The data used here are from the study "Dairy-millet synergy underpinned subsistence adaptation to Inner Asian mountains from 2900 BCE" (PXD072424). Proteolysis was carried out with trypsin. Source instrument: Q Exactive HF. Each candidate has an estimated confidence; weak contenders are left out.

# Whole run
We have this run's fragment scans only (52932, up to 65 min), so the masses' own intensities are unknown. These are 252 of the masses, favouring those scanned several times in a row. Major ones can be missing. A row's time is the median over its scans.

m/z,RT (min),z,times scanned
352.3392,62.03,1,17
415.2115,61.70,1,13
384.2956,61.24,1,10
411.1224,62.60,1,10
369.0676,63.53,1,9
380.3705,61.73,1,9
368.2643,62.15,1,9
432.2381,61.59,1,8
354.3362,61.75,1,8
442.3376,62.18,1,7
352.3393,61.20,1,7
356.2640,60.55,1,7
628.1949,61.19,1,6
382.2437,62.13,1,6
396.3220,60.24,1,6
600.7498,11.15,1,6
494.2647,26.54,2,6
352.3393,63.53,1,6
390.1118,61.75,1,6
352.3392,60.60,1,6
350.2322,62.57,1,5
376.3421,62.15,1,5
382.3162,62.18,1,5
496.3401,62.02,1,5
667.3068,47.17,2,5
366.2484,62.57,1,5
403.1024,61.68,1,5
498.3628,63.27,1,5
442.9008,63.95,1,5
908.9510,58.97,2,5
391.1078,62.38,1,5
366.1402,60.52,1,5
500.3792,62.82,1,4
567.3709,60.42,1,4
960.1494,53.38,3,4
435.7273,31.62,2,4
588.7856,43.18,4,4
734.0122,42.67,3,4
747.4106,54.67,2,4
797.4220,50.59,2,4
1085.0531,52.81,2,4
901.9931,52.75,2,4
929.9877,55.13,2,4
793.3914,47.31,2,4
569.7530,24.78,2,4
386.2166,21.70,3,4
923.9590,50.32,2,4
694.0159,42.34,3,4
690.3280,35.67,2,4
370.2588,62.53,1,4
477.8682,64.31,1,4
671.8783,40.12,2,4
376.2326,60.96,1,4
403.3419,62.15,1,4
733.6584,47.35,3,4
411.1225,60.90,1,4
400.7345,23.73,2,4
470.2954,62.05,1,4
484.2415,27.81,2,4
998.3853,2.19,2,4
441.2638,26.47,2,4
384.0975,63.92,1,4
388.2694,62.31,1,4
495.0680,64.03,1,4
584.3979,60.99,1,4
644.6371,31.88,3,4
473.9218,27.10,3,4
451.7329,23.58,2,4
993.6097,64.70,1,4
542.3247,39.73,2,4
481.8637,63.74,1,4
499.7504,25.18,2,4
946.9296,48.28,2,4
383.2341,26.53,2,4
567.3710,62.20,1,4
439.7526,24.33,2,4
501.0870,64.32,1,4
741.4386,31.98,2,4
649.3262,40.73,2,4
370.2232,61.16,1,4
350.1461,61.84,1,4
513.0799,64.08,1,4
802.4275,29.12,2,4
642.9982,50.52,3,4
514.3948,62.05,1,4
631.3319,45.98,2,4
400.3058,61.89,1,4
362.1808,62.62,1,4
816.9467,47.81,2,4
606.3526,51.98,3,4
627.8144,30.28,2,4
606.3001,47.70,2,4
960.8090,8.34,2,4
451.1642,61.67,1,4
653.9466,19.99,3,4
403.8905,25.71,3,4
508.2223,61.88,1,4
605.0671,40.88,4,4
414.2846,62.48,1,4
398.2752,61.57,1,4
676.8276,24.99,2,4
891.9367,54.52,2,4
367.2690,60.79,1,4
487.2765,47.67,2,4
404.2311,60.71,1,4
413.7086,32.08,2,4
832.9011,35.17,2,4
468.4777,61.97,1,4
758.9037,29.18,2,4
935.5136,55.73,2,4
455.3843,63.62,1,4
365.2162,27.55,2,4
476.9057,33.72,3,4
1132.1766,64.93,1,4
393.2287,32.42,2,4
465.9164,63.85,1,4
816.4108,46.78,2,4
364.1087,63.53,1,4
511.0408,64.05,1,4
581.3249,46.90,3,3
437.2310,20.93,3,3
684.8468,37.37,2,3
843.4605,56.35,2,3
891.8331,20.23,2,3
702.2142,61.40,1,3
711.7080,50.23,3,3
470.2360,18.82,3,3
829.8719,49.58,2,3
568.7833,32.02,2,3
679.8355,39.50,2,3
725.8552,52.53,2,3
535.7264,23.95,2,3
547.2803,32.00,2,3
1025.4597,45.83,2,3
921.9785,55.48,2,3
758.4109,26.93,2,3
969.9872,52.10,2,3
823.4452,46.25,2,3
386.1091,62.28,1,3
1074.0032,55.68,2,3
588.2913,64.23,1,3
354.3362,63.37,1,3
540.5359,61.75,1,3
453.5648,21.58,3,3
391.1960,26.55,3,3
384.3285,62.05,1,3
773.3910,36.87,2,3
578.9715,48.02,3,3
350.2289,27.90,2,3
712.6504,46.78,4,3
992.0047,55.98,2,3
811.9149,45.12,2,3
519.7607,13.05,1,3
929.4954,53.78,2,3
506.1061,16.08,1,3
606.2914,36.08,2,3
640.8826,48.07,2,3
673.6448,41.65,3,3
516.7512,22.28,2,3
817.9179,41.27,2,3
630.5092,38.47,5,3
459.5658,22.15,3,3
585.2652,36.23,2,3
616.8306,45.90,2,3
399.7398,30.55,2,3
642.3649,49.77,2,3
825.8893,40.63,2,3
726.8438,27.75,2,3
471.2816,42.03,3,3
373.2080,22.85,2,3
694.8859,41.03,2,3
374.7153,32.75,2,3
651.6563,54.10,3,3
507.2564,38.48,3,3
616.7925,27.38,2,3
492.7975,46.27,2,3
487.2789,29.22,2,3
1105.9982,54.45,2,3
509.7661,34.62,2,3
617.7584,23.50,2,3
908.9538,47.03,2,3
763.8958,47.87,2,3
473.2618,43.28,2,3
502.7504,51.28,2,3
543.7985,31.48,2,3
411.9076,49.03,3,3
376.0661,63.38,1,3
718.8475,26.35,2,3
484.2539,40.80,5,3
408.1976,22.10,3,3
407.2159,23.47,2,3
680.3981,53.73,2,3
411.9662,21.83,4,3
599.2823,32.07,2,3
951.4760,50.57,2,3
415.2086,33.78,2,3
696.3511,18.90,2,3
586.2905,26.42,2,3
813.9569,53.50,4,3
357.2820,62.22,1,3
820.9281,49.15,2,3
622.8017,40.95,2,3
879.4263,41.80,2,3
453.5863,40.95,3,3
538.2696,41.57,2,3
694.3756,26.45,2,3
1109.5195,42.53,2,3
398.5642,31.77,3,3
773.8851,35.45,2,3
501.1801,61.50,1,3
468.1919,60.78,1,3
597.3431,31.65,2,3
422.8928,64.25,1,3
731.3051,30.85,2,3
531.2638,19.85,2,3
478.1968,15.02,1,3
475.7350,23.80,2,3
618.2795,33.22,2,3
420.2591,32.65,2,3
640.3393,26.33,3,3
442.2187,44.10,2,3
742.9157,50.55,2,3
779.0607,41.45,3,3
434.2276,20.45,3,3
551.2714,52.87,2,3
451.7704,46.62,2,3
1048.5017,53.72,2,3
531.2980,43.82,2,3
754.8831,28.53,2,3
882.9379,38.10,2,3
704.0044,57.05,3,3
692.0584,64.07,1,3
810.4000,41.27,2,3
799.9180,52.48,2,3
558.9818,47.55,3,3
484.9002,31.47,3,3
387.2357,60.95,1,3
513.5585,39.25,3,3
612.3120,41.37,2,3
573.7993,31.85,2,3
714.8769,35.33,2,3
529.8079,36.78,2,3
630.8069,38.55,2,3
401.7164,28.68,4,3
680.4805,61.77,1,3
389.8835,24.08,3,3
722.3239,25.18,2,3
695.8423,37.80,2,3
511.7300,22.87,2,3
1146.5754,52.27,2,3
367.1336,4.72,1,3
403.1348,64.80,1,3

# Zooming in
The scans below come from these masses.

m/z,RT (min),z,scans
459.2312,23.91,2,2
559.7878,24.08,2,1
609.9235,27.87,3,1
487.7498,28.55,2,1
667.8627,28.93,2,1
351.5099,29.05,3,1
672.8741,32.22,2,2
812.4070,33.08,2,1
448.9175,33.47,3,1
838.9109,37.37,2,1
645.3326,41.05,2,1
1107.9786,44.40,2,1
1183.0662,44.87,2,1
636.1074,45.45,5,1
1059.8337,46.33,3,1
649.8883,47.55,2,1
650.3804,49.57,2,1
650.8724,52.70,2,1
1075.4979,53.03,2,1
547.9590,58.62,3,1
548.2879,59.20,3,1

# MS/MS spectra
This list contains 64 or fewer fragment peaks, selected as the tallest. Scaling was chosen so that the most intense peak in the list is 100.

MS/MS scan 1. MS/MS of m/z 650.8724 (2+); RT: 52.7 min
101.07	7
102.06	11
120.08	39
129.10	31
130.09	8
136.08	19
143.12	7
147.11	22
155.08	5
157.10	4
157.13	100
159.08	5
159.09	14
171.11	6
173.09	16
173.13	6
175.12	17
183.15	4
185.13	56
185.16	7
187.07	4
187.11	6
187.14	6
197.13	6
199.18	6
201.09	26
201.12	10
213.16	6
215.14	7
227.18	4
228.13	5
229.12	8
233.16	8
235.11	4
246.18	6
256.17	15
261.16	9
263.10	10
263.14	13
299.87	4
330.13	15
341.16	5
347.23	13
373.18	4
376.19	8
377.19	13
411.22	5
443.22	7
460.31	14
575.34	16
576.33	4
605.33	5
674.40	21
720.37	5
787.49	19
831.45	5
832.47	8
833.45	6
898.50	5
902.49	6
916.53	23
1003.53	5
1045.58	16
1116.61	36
Likeliest peptide: AIAEQ(+0.98)LVN(+0.98)LTVK (99%)
Ions assigned: {"102.06": "imm. E", "129.10": "y1-H2O", "130.09": "y1-NH3", "147.11": "y1", "157.13": "a2", "173.09": "internal-AE-CO", "173.13": "internal-TV-CO", "185.13": "b2", "185.16": "internal-LV-CO", "187.14": "internal-LT-CO", "197.13": "internal-LT-H2O", "201.09": "internal-AE", "201.12": "internal-TV", "213.16": "internal-LV", "215.14": "internal-LT", "229.12": "internal-N(+0.98)L", "246.18": "y2", "256.17": "b3", "330.13": "internal-AEQ(+0.98)", "347.23": "y3", "460.31": "y4", "575.34": "y5", "674.40": "y6", "787.49": "y7", "916.53": "y8", "1045.58": "y9", "1116.61": "y10"}

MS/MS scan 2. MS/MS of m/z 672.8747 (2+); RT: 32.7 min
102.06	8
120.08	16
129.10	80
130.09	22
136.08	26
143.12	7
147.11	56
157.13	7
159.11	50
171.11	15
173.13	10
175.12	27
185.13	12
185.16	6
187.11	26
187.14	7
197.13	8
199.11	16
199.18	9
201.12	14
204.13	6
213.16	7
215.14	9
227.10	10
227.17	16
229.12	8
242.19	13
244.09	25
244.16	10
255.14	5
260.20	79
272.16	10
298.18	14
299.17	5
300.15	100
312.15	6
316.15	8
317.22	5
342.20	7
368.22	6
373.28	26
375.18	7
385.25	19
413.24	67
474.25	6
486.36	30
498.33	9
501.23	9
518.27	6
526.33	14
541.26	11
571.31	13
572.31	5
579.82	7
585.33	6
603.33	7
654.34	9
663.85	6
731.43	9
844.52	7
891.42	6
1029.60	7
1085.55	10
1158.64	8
Likeliest peptide: SVENAIKVEN(+0.98)IK (99%)
Ions assigned: {"102.06": "imm. E", "129.10": "y1-H2O", "130.09": "y1-NH3", "147.11": "y1", "159.11": "a2", "187.11": "b2", "242.19": "y2-H2O", "260.20": "y2", "299.17": "internal-NAI", "316.15": "b3", "501.23": "b5", "571.31": "y10-NH3 2+", "579.82": "y10 2+", "585.33": "y5-H2O", "603.33": "y5", "731.43": "y6", "844.52": "y7", "1029.60": "y9", "1085.55": "b10", "1158.64": "y10"}

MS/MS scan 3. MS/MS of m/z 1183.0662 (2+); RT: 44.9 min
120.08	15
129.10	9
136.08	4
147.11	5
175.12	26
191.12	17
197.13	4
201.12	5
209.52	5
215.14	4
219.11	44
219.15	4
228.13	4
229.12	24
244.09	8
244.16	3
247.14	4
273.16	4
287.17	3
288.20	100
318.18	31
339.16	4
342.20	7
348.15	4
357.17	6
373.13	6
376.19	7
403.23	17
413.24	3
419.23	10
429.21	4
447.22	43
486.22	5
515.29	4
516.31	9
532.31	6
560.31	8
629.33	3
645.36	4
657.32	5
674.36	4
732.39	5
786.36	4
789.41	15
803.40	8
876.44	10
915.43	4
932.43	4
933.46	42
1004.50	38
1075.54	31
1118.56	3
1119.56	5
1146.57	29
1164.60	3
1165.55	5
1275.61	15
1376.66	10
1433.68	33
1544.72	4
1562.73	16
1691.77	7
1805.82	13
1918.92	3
Likeliest peptide: AFVEINEQ(+0.98)GTEAAAGSGSEIDIR (99%)
Ions assigned: {"120.08": "imm. F", "175.12": "y1", "191.12": "a2", "201.12": "internal-VE-CO", "219.11": "b2", "219.15": "internal-FV-CO", "228.13": "internal-IN", "229.12": "internal-VE", "244.09": "internal-NE", "247.14": "internal-FV", "288.20": "y2", "318.18": "b3", "339.16": "internal-EIN-H2O", "342.20": "internal-VEI", "357.17": "internal-EIN", "373.13": "internal-NEQ(+0.98)", "376.19": "internal-FVE", "403.23": "y3", "419.23": "a4", "429.21": "b4-H2O", "447.22": "b4", "486.22": "internal-EINE", "516.31": "y4", "532.31": "a5", "560.31": "b5", "657.32": "b6-NH3", "732.39": "y6", "786.36": "b7-NH3", "789.41": "y7", "803.40": "b7", "876.44": "y8", "932.43": "b8", "933.46": "y9", "1004.50": "y10", "1075.54": "y11", "1146.57": "y12", "1275.61": "y13", "1376.66": "y14", "1433.68": "y15", "1544.72": "y16-H2O", "1562.73": "y16", "1691.77": "y17", "1805.82": "y18"}

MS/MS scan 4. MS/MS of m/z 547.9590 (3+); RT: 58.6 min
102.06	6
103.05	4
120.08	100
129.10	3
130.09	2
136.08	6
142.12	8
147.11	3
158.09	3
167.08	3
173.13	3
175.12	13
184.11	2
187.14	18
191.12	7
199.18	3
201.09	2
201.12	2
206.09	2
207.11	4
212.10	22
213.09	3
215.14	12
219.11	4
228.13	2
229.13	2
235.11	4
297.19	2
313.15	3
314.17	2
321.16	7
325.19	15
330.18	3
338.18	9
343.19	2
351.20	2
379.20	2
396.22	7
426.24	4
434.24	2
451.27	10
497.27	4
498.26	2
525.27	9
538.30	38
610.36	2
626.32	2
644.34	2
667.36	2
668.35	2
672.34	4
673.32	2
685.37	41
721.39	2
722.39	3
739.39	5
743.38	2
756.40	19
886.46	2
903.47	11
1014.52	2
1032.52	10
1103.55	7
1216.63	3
Likeliest peptide: ITPNLAEFAFSLYR (99%)
Ions assigned: {"102.06": "imm. E", "120.08": "imm. F", "136.08": "imm. Y", "158.09": "y1-NH3", "173.13": "internal-SL-CO", "175.12": "y1", "184.11": "internal-PN-CO", "187.14": "a2", "191.12": "internal-FA-CO", "201.09": "internal-AE", "201.12": "internal-SL", "207.11": "internal-FS-CO", "212.10": "internal-PN", "215.14": "b2", "219.11": "internal-FA", "228.13": "internal-NL", "235.11": "internal-FS", "313.15": "internal-TPN", "314.17": "internal-LAE", "321.16": "y2-NH3", "325.19": "internal-PNL", "338.18": "y2", "343.19": "y5 2+", "396.22": "internal-PNLA", "426.24": "b4", "434.24": "y3-NH3", "451.27": "y3", "525.27": "internal-PNLAE", "538.30": "y4", "610.36": "b6", "667.36": "y5-H2O", "672.34": "internal-PNLAEF", "685.37": "y5", "721.39": "b7-H2O", "739.39": "b7", "756.40": "y6", "886.46": "b8", "903.47": "y7", "1032.52": "y8", "1103.55": "y9", "1216.63": "y10"}

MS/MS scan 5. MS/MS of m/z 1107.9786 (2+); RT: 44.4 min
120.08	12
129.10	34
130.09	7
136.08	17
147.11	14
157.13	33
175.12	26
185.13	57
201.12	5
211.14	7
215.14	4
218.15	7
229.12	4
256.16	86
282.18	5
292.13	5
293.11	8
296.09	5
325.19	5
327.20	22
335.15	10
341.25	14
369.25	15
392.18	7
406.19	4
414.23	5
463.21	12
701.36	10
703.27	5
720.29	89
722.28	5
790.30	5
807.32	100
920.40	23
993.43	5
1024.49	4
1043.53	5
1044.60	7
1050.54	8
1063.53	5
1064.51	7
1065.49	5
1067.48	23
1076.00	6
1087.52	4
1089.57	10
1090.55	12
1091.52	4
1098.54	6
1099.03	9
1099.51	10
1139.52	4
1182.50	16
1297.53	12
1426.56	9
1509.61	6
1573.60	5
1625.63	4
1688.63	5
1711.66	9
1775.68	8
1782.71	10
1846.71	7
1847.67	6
Likeliest peptide: AIAIASDM(+15.99)Q(+0.98)DDFISPC(+57.02)GAC(+57.02)R (99%)
Ions assigned: {"120.08": "imm. F", "157.13": "a2", "175.12": "y1", "185.13": "b2", "201.12": "internal-IS", "256.16": "b3", "335.15": "y2", "341.25": "a4", "369.25": "b4", "406.19": "y3", "463.21": "y4", "703.27": "y6-NH3", "720.29": "y6", "790.30": "y7-NH3", "807.32": "y7", "920.40": "y8", "1067.48": "y9", "1182.50": "y10", "1297.53": "y11", "1426.56": "y12", "1509.61": "y13-CH4SO", "1573.60": "y13", "1688.63": "y14", "1711.66": "y15-CH4SO", "1775.68": "y15", "1782.71": "y16-CH4SO", "1846.71": "y16"}

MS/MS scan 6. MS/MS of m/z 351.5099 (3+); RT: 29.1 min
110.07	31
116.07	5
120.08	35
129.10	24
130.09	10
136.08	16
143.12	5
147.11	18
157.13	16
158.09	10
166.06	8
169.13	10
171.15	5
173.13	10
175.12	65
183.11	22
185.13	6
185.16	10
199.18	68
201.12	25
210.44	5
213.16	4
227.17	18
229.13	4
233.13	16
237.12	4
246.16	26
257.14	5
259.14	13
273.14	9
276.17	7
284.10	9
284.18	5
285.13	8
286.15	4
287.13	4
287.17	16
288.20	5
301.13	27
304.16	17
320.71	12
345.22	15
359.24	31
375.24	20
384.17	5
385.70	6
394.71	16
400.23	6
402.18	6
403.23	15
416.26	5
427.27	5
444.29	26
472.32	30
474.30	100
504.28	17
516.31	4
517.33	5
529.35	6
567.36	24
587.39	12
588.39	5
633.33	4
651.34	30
Likeliest peptide: TYHFTVQ(+0.98)R (99%)
Ions assigned: {"110.07": "imm. H", "120.08": "imm. F", "136.08": "imm. Y", "158.09": "y1-NH3", "175.12": "y1", "237.12": "a2", "286.15": "y2-H2O", "287.13": "y2-NH3", "304.16": "y2", "384.17": "b3-H2O", "385.70": "y6-H2O 2+", "394.71": "y6 2+", "402.18": "b3", "403.23": "y3", "504.28": "y4", "633.33": "y5-H2O", "651.34": "y5"}

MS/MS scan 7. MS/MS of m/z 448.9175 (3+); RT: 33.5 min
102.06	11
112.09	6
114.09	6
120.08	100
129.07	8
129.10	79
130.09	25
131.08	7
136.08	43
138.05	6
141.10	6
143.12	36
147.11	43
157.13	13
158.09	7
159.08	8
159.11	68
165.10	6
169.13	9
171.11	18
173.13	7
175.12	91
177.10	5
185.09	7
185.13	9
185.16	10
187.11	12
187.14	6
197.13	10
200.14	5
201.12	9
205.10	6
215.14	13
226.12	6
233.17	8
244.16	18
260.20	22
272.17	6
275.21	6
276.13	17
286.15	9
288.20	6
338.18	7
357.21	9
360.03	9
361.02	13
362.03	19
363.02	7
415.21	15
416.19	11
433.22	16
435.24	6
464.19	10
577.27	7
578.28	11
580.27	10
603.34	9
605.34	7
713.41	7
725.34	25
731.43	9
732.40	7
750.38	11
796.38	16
Same neutral mass as scan 2, at another charge. Shared peaks include that scan's b2, y1, y2, y5 and y6.
Likeliest peptide: SVENAIKVEN(+0.98)IK (80%)
Ions assigned: {"102.06": "imm. E", "129.10": "y1-H2O", "130.09": "y1-NH3", "147.11": "y1", "159.11": "a2", "187.11": "b2", "260.20": "y2", "357.21": "y6-H2O 2+", "603.34": "y5", "731.43": "y6"}

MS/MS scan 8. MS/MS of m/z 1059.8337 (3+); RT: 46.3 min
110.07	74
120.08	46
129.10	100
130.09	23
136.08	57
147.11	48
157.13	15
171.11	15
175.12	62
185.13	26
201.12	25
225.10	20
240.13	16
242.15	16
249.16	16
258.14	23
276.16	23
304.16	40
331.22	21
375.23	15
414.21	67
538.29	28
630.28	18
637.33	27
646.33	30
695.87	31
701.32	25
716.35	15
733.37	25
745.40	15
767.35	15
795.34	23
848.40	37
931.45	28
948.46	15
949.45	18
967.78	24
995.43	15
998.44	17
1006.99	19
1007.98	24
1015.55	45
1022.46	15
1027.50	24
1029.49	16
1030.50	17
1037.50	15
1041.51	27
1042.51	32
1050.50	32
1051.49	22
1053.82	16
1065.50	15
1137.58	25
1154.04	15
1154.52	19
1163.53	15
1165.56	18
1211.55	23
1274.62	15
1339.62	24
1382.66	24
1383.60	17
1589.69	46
Likeliest peptide: LYHSEAFTVN(+0.98)FGDTEEAKKQ(+0.98)INDYVEK (95%)
Ions assigned: {"110.07": "imm. H", "120.08": "imm. F", "129.10": "y1-H2O", "130.09": "y1-NH3", "136.08": "imm. Y", "147.11": "y1", "201.12": "internal-TV", "225.10": "internal-HS", "249.16": "a2", "258.14": "y2-H2O", "276.16": "y2", "375.23": "y3", "414.21": "b3", "538.29": "y4", "630.28": "b5", "701.32": "b6", "733.37": "y12 2+", "767.35": "y6", "848.40": "b7", "931.45": "b8-H2O", "949.45": "b8", "967.78": "y25 3+", "1007.98": "y17 2+", "1030.50": "b9-H2O", "1053.82": "precursor-H2O 3+", "1065.50": "y18 2+", "1137.58": "y9", "1163.53": "b10", "1165.56": "y20 2+", "1274.62": "y22 2+", "1382.66": "y24 2+"}

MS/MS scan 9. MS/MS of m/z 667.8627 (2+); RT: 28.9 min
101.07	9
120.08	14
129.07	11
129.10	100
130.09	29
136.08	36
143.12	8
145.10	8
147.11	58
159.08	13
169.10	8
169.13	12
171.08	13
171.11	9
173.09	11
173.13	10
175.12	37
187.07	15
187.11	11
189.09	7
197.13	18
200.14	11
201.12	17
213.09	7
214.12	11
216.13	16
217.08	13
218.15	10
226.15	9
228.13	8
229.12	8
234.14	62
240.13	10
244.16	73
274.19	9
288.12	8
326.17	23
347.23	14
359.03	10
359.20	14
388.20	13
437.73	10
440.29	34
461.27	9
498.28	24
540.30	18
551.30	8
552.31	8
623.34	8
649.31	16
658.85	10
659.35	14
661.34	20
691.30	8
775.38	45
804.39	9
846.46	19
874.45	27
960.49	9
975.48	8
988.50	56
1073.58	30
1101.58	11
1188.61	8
Likeliest peptide: RNNIYNVNISK (99%)
Ions assigned: {"129.10": "y1-H2O", "130.09": "y1-NH3", "136.08": "imm. Y", "147.11": "y1", "216.13": "y2-H2O", "234.14": "y2", "347.23": "y3", "388.20": "b6 2+", "437.73": "b7 2+", "461.27": "y4", "498.28": "b4", "551.30": "b9 2+", "658.85": "precursor-H2O 2+", "659.35": "precursor-NH3 2+", "661.34": "b5", "775.38": "b6", "846.46": "a7", "874.45": "b7", "960.49": "a8", "988.50": "b8", "1073.58": "a9", "1101.58": "b9", "1188.61": "b10"}

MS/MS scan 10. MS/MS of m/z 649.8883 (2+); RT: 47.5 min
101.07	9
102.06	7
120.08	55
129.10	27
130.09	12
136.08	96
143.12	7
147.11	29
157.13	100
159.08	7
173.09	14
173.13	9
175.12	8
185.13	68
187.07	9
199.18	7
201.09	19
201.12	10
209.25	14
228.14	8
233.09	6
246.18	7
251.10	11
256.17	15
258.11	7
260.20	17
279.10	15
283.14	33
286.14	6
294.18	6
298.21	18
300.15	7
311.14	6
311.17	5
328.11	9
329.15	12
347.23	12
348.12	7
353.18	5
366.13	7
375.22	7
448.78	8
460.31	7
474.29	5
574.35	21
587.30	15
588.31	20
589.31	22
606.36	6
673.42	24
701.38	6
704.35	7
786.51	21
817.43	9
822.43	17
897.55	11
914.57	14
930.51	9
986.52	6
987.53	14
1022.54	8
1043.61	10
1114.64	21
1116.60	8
Relative to scan 1, the neutral mass is about 1.97 Da lighter. Shared peaks include that scan's b2, b3, y1, y2, y3 and y4. Shifted by that mass: that scan's y8 to 914.57, y9 to 1043.61, y10 to 1114.64.
Likeliest peptide: AIAEQLVNLTVK (99%)
Ions assigned: {"101.07": "imm. Q", "102.06": "imm. E", "129.10": "y1-H2O", "130.09": "y1-NH3", "147.11": "y1", "157.13": "a2", "185.13": "b2", "246.18": "y2", "256.17": "b3", "347.23": "y3", "448.78": "y8-H2O 2+", "460.31": "y4", "574.35": "y5", "673.42": "y6", "786.51": "y7", "822.43": "b8-NH3", "914.57": "y8", "1043.61": "y9", "1114.64": "y10"}

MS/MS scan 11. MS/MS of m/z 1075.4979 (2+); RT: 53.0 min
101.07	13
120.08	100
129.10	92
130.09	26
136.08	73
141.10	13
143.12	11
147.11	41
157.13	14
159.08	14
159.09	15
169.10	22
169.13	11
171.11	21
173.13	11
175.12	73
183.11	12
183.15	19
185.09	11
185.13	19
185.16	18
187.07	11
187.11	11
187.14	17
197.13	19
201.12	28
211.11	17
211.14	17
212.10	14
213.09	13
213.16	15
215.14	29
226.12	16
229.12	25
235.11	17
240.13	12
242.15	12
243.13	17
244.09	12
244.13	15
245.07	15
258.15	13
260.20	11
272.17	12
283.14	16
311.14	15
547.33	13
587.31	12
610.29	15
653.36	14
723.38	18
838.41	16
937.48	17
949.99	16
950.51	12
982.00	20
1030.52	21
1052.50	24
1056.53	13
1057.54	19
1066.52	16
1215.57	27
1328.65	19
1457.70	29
Likeliest peptide: EDFSNVQ(+0.98)LYDVDIASNYR with an M+1 precursor (55%); or EDFSNVQLYDVDIASNYR with an M+2 precursor (20%); or EDFSN(+0.98)VQLYDVDIASNYR with an M+1 precursor (15%)
A deamidated peptide is hard to tell from a heavier isotope of the unmodified one.
Ions assigned (first sequence): {"120.08": "imm. F", "136.08": "imm. Y", "175.12": "y1", "245.07": "b2", "610.29": "y5", "723.38": "y6", "838.41": "y7", "937.48": "y8", "1052.50": "y9", "1215.57": "y10", "1328.65": "y11", "1457.70": "y12"}

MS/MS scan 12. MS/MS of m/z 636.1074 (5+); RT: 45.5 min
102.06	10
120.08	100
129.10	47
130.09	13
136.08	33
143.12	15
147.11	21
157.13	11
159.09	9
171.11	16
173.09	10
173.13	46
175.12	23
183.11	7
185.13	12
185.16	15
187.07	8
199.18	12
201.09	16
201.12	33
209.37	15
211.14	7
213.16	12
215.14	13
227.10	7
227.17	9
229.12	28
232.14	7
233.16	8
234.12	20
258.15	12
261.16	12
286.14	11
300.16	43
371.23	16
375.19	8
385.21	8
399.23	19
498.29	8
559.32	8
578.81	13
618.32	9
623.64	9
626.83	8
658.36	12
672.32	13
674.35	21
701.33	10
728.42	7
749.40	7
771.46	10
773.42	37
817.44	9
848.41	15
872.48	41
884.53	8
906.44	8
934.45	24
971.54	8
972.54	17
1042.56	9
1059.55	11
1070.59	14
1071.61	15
Likeliest peptide: LYHSEAFTVNFGDTEEAKKQIN(+0.98)DYVEK (30%); or LYHSEAFTVNFGDTEEAKKQ(+0.98)INDYVEK (25%)
Positional isomers that this scan does not fully resolve.
Ions assigned (first sequence): {"102.06": "imm. E", "120.08": "imm. F", "129.10": "y1-H2O", "130.09": "y1-NH3", "136.08": "imm. Y", "147.11": "y1", "258.15": "y2-H2O", "672.32": "y17 3+", "701.33": "b6", "848.41": "y14 2+", "934.45": "y16 2+"}

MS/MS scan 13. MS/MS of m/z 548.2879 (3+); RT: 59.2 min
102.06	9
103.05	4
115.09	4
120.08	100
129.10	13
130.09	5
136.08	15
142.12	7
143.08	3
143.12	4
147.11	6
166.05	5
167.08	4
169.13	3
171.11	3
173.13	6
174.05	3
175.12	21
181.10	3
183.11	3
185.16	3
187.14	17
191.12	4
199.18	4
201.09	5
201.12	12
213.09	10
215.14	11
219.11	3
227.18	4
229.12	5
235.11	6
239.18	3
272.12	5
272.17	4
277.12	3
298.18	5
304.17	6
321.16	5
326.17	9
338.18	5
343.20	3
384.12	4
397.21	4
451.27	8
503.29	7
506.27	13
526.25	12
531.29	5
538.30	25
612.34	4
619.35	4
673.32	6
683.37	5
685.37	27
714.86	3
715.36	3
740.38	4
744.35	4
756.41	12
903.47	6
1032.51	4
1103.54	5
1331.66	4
Against scan 4, the neutral mass is about 0.99 Da heavier. Shared peaks include that scan's y2, y3, y4, y5, y6, y7, y8 and y9. Shifted by that mass: that scan's b7 to 740.38.
Likeliest peptide: ITPN(+0.98)LAEFAFSLYR (95%)
Ions assigned: {"102.06": "imm. E", "120.08": "imm. F", "136.08": "imm. Y", "173.13": "internal-SL-CO", "175.12": "y1", "183.11": "internal-SL-H2O", "187.14": "a2", "191.12": "internal-FA-CO", "201.09": "internal-AE", "201.12": "internal-SL", "213.09": "internal-PN(+0.98)", "215.14": "b2", "219.11": "internal-FA", "229.12": "internal-N(+0.98)L", "235.11": "internal-FS", "277.12": "internal-EF", "321.16": "y2-NH3", "326.17": "internal-PN(+0.98)L", "338.18": "y2", "451.27": "y3", "526.25": "internal-PN(+0.98)LAE", "538.30": "y4", "673.32": "internal-PN(+0.98)LAEF", "685.37": "y5", "714.86": "y12 2+", "715.36": "y12 2+ isotope", "740.38": "b7", "756.41": "y6", "903.47": "y7", "1032.51": "y8", "1103.54": "y9", "1331.66": "y11"}

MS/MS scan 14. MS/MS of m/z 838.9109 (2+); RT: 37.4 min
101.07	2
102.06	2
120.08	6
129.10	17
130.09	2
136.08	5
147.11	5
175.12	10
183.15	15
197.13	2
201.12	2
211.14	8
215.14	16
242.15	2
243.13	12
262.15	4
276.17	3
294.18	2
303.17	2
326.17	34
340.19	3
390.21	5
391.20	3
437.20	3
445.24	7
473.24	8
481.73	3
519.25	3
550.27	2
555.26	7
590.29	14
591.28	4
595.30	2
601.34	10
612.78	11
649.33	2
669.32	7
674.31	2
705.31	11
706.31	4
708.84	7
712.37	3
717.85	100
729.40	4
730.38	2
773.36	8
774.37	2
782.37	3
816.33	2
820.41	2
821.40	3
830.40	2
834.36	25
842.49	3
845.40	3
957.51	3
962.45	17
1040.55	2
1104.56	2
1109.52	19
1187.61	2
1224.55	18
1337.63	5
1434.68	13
Likeliest peptide: LQ(+0.98)PLDFKEN(+0.98)AEQSR (99%)
Ions assigned: {"101.07": "imm. Q", "102.06": "imm. E", "120.08": "imm. F", "175.12": "y1", "183.15": "internal-PL-CO", "211.14": "internal-PL", "215.14": "a2", "243.13": "b2", "262.15": "y2", "276.17": "internal-FK", "326.17": "internal-PLD", "340.19": "b3", "390.21": "y3", "391.20": "internal-DFK", "473.24": "internal-PLDF", "481.73": "y8 2+", "519.25": "y4", "555.26": "y9 2+", "590.29": "y5", "612.78": "y10 2+", "669.32": "y11 2+", "705.31": "y6", "708.84": "y12-H2O 2+", "717.85": "y12 2+", "730.38": "internal-PLDFKE", "773.36": "y13-H2O 2+", "782.37": "y13 2+", "830.40": "precursor-NH3 2+", "834.36": "y7", "962.45": "y8", "1109.52": "y9", "1224.55": "y10", "1337.63": "y11", "1434.68": "y12"}

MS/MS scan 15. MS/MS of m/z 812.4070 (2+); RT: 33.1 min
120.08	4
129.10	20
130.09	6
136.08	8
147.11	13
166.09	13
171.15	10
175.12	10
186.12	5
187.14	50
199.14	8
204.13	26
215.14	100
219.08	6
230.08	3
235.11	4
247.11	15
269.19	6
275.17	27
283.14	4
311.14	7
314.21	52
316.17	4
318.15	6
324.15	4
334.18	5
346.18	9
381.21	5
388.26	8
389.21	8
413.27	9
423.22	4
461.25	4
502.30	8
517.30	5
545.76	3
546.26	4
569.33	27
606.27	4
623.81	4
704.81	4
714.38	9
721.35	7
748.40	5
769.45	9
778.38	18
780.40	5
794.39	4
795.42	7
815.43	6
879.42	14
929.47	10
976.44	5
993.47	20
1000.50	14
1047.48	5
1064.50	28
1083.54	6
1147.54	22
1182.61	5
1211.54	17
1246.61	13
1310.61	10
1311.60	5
Likeliest peptide: TLVVM(+15.99)ANTGGM(+15.99)ELAGK (99%)
Ions assigned: {"129.10": "y1-H2O", "130.09": "y1-NH3", "147.11": "y1", "171.15": "internal-VV-CO", "186.12": "y2-H2O", "187.14": "a2", "199.14": "internal-VV", "204.13": "y2", "215.14": "b2", "219.08": "internal-M(+15.99)A", "247.11": "internal-VM(+15.99)", "275.17": "y3", "314.21": "b3", "318.15": "internal-VM(+15.99)A", "346.18": "internal-VVM(+15.99)", "388.26": "y4", "413.27": "b4", "517.30": "y5", "606.27": "y12 2+", "714.38": "y8-CH4SO", "721.35": "y7", "778.38": "y8", "780.40": "precursor-CH4SO 2+", "815.43": "y9-CH4SO", "879.42": "y9", "929.47": "y10-CH4SO", "976.44": "y10-NH3", "993.47": "y10", "1000.50": "y11-CH4SO", "1047.48": "y11-NH3", "1064.50": "y11", "1147.54": "y12-CH4SO", "1211.54": "y12", "1246.61": "y13-CH4SO", "1310.61": "y13"}

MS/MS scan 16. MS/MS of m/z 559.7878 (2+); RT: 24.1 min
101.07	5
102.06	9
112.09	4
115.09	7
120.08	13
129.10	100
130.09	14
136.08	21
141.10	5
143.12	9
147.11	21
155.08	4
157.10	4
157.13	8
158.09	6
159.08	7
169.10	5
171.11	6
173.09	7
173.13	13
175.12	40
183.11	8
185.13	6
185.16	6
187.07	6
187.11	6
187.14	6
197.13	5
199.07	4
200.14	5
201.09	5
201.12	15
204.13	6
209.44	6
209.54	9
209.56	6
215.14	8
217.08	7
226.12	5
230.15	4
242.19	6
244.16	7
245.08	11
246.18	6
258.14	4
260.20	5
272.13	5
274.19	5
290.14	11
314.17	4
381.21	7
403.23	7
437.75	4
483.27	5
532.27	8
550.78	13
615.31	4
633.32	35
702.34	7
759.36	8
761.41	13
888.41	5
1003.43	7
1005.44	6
Likeliest peptide: EDLKTQ(+0.98)IDR (99%)
Ions assigned: {"102.06": "a1", "112.09": "imm. R-NH3", "158.09": "y1-NH3", "175.12": "y1", "217.08": "a2", "245.08": "b2", "272.13": "y2-H2O", "290.14": "y2", "381.21": "y6 2+", "403.23": "y3", "437.75": "y7 2+", "532.27": "y4", "550.78": "precursor-H2O 2+", "615.31": "y5-H2O", "633.32": "y5", "761.41": "y6"}

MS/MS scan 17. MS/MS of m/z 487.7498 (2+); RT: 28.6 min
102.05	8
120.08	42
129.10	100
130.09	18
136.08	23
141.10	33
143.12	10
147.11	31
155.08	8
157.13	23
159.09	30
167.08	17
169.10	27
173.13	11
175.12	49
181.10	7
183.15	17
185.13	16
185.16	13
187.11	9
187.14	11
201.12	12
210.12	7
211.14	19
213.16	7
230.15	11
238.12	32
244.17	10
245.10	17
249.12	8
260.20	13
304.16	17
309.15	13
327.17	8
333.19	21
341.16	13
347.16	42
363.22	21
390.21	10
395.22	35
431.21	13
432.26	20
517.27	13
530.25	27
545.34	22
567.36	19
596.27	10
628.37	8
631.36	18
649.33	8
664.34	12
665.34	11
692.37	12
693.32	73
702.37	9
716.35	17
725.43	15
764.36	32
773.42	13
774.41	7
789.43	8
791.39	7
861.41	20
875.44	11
Likeliest peptide: LPAPYQ(+0.98)ER (98%)
Ions assigned: {"102.05": "imm. E", "136.08": "imm. Y", "175.12": "y1", "183.15": "a2", "211.14": "b2", "304.16": "y2", "347.16": "y5 2+", "431.21": "y7 2+", "596.27": "y4", "693.32": "y5", "764.36": "y6", "861.41": "y7"}

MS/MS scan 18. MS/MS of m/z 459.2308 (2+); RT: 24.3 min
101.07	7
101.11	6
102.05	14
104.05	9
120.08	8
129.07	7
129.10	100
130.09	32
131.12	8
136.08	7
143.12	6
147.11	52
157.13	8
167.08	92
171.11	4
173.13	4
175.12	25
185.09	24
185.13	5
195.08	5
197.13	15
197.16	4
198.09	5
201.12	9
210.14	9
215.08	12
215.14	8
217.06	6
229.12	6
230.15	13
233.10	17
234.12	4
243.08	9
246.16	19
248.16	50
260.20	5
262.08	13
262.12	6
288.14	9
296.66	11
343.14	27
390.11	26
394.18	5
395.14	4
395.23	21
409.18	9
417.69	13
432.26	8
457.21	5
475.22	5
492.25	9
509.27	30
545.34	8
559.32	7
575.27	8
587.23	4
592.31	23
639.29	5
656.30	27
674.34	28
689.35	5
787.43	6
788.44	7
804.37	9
Likeliest peptide: IDALNEN(+0.98)K (30%); or IDALN(+0.98)ENK (10%)
Positional isomers that this scan does not fully resolve.
Ions assigned (first sequence): {"101.11": "imm. K", "102.05": "imm. E", "129.10": "y1-H2O", "130.09": "y1-NH3", "147.11": "y1", "201.12": "a2", "229.12": "b2", "394.18": "y7-NH3 2+", "395.23": "b4-H2O", "509.27": "b5-H2O", "639.29": "b6-NH3", "689.35": "y6", "804.37": "y7"}

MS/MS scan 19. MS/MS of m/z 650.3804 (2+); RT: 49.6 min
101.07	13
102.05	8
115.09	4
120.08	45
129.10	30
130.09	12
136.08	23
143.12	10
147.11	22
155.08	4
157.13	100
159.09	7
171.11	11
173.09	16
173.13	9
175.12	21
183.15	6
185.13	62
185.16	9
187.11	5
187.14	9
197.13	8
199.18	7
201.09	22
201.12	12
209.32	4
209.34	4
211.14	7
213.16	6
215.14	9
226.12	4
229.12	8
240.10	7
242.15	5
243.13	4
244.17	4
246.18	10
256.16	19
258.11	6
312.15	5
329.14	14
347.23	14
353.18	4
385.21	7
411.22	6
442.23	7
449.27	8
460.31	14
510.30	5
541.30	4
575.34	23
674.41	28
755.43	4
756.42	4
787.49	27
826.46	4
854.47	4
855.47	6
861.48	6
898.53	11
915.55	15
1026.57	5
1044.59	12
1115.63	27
Compared with scan 1, this peptide measures about 0.98 Da lighter. The peaks in common include scan 1's b3, y1, y2, y3, y4, y5, y6 and y7. Moved by the same mass: scan 1's y8 to 915.55, y9 to 1044.59, y10 to 1115.63.
Likeliest peptide: AIAEQLVN(+0.98)LTVK (99%)
Ions assigned: {"101.07": "imm. Q", "102.05": "imm. E", "129.10": "y1-H2O", "130.09": "y1-NH3", "147.11": "y1", "157.13": "a2", "173.09": "internal-AE-CO", "173.13": "internal-TV-CO", "185.13": "b2", "185.16": "internal-LV-CO", "187.14": "internal-LT-CO", "197.13": "internal-LT-H2O", "201.09": "internal-AE", "201.12": "internal-TV", "213.16": "internal-LV", "215.14": "internal-LT", "229.12": "internal-N(+0.98)L", "240.10": "internal-EQ-H2O", "242.15": "internal-QL", "246.18": "y2", "256.16": "b3", "258.11": "internal-EQ", "329.14": "internal-AEQ", "347.23": "y3", "385.21": "b4", "442.23": "internal-IAEQ", "449.27": "y8-H2O 2+", "460.31": "y4", "575.34": "y5", "674.41": "y6", "787.49": "y7", "898.53": "y8-NH3", "915.55": "y8", "1026.57": "y9-H2O", "1044.59": "y9", "1115.63": "y10"}

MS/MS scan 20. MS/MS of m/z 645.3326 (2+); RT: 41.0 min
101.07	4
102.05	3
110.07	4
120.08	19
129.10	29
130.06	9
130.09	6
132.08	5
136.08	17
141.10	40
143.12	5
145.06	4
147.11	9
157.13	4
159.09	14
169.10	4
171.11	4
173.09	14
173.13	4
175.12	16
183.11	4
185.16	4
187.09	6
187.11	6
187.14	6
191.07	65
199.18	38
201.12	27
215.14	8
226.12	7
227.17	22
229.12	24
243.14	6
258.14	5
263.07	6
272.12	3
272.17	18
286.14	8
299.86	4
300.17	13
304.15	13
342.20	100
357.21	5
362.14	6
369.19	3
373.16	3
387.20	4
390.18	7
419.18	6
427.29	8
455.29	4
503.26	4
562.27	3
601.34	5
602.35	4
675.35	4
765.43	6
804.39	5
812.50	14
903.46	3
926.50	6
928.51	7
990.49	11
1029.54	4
Likeliest peptide: IWSVELM(+15.99)NKPG (90%)
Ions assigned: {"102.05": "imm. E", "159.09": "imm. W", "173.09": "y2", "272.17": "a2", "300.17": "b2", "369.19": "b3-H2O", "387.20": "b3", "562.27": "y5", "675.35": "y6", "804.39": "y7", "903.46": "y8", "990.49": "y9"}

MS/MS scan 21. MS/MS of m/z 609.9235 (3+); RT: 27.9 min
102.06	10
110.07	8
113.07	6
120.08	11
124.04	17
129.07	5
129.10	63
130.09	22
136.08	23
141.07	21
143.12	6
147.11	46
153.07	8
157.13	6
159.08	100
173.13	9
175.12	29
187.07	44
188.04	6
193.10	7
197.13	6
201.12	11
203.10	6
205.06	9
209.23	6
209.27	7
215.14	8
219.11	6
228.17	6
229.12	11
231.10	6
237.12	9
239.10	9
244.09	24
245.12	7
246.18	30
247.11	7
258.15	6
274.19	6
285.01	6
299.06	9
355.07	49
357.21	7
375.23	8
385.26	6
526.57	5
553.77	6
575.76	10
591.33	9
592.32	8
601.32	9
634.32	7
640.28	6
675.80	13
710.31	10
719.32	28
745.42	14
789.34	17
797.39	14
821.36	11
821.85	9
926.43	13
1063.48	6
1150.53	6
Likeliest peptide: DAGM(+15.99)SAQ(+0.98)SHEYC(+57.02)VEVK (99%)
Ions assigned: {"102.06": "imm. E", "110.07": "imm. H", "129.07": "internal-AG", "129.10": "y1-H2O", "130.09": "y1-NH3", "136.08": "imm. Y", "147.11": "y1", "159.08": "a2", "187.07": "b2", "201.12": "internal-VE-CO", "205.06": "internal-GM(+15.99)", "228.17": "y2-H2O", "229.12": "internal-VE", "244.09": "b3", "246.18": "y2", "357.21": "y3-H2O", "375.23": "y3", "575.76": "y9 2+", "634.32": "y5", "640.28": "y10 2+", "675.80": "y11 2+", "710.31": "y12-H2O 2+", "719.32": "y12 2+", "789.34": "y14-CH4SO 2+", "797.39": "y6", "821.36": "y14 2+", "926.43": "y7", "1063.48": "y8", "1150.53": "y9"}

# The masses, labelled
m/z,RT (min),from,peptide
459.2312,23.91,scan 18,IDALNEN(+0.98)K (only a guess)
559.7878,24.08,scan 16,EDLKTQ(+0.98)IDR
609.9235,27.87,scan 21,DAGM(+15.99)SAQ(+0.98)SHEYC(+57.02)VEVK
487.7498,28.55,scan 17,LPAPYQ(+0.98)ER
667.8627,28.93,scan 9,RNNIYNVNISK
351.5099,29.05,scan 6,TYHFTVQ(+0.98)R
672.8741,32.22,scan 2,SVENAIKVEN(+0.98)IK
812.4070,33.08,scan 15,TLVVM(+15.99)ANTGGM(+15.99)ELAGK
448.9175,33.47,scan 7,SVENAIKVEN(+0.98)IK (uncertain)
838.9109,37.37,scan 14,LQ(+0.98)PLDFKEN(+0.98)AEQSR
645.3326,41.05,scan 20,IWSVELM(+15.99)NKPG
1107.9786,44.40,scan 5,AIAIASDM(+15.99)Q(+0.98)DDFISPC(+57.02)GAC(+57.02)R
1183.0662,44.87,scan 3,AFVEINEQ(+0.98)GTEAAAGSGSEIDIR
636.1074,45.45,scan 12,LYHSEAFTVNFGDTEEAKKQIN(+0.98)DYVEK (only a guess)
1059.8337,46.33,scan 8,LYHSEAFTVN(+0.98)FGDTEEAKKQ(+0.98)INDYVEK
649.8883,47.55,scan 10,AIAEQLVNLTVK
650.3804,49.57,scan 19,AIAEQLVN(+0.98)LTVK
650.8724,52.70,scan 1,AIAEQ(+0.98)LVN(+0.98)LTVK
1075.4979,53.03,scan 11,EDFSNVQ(+0.98)LYDVDIASNYR with an M+1 precursor (uncertain)
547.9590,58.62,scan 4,ITPNLAEFAFSLYR
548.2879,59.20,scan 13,ITPN(+0.98)LAEFAFSLYR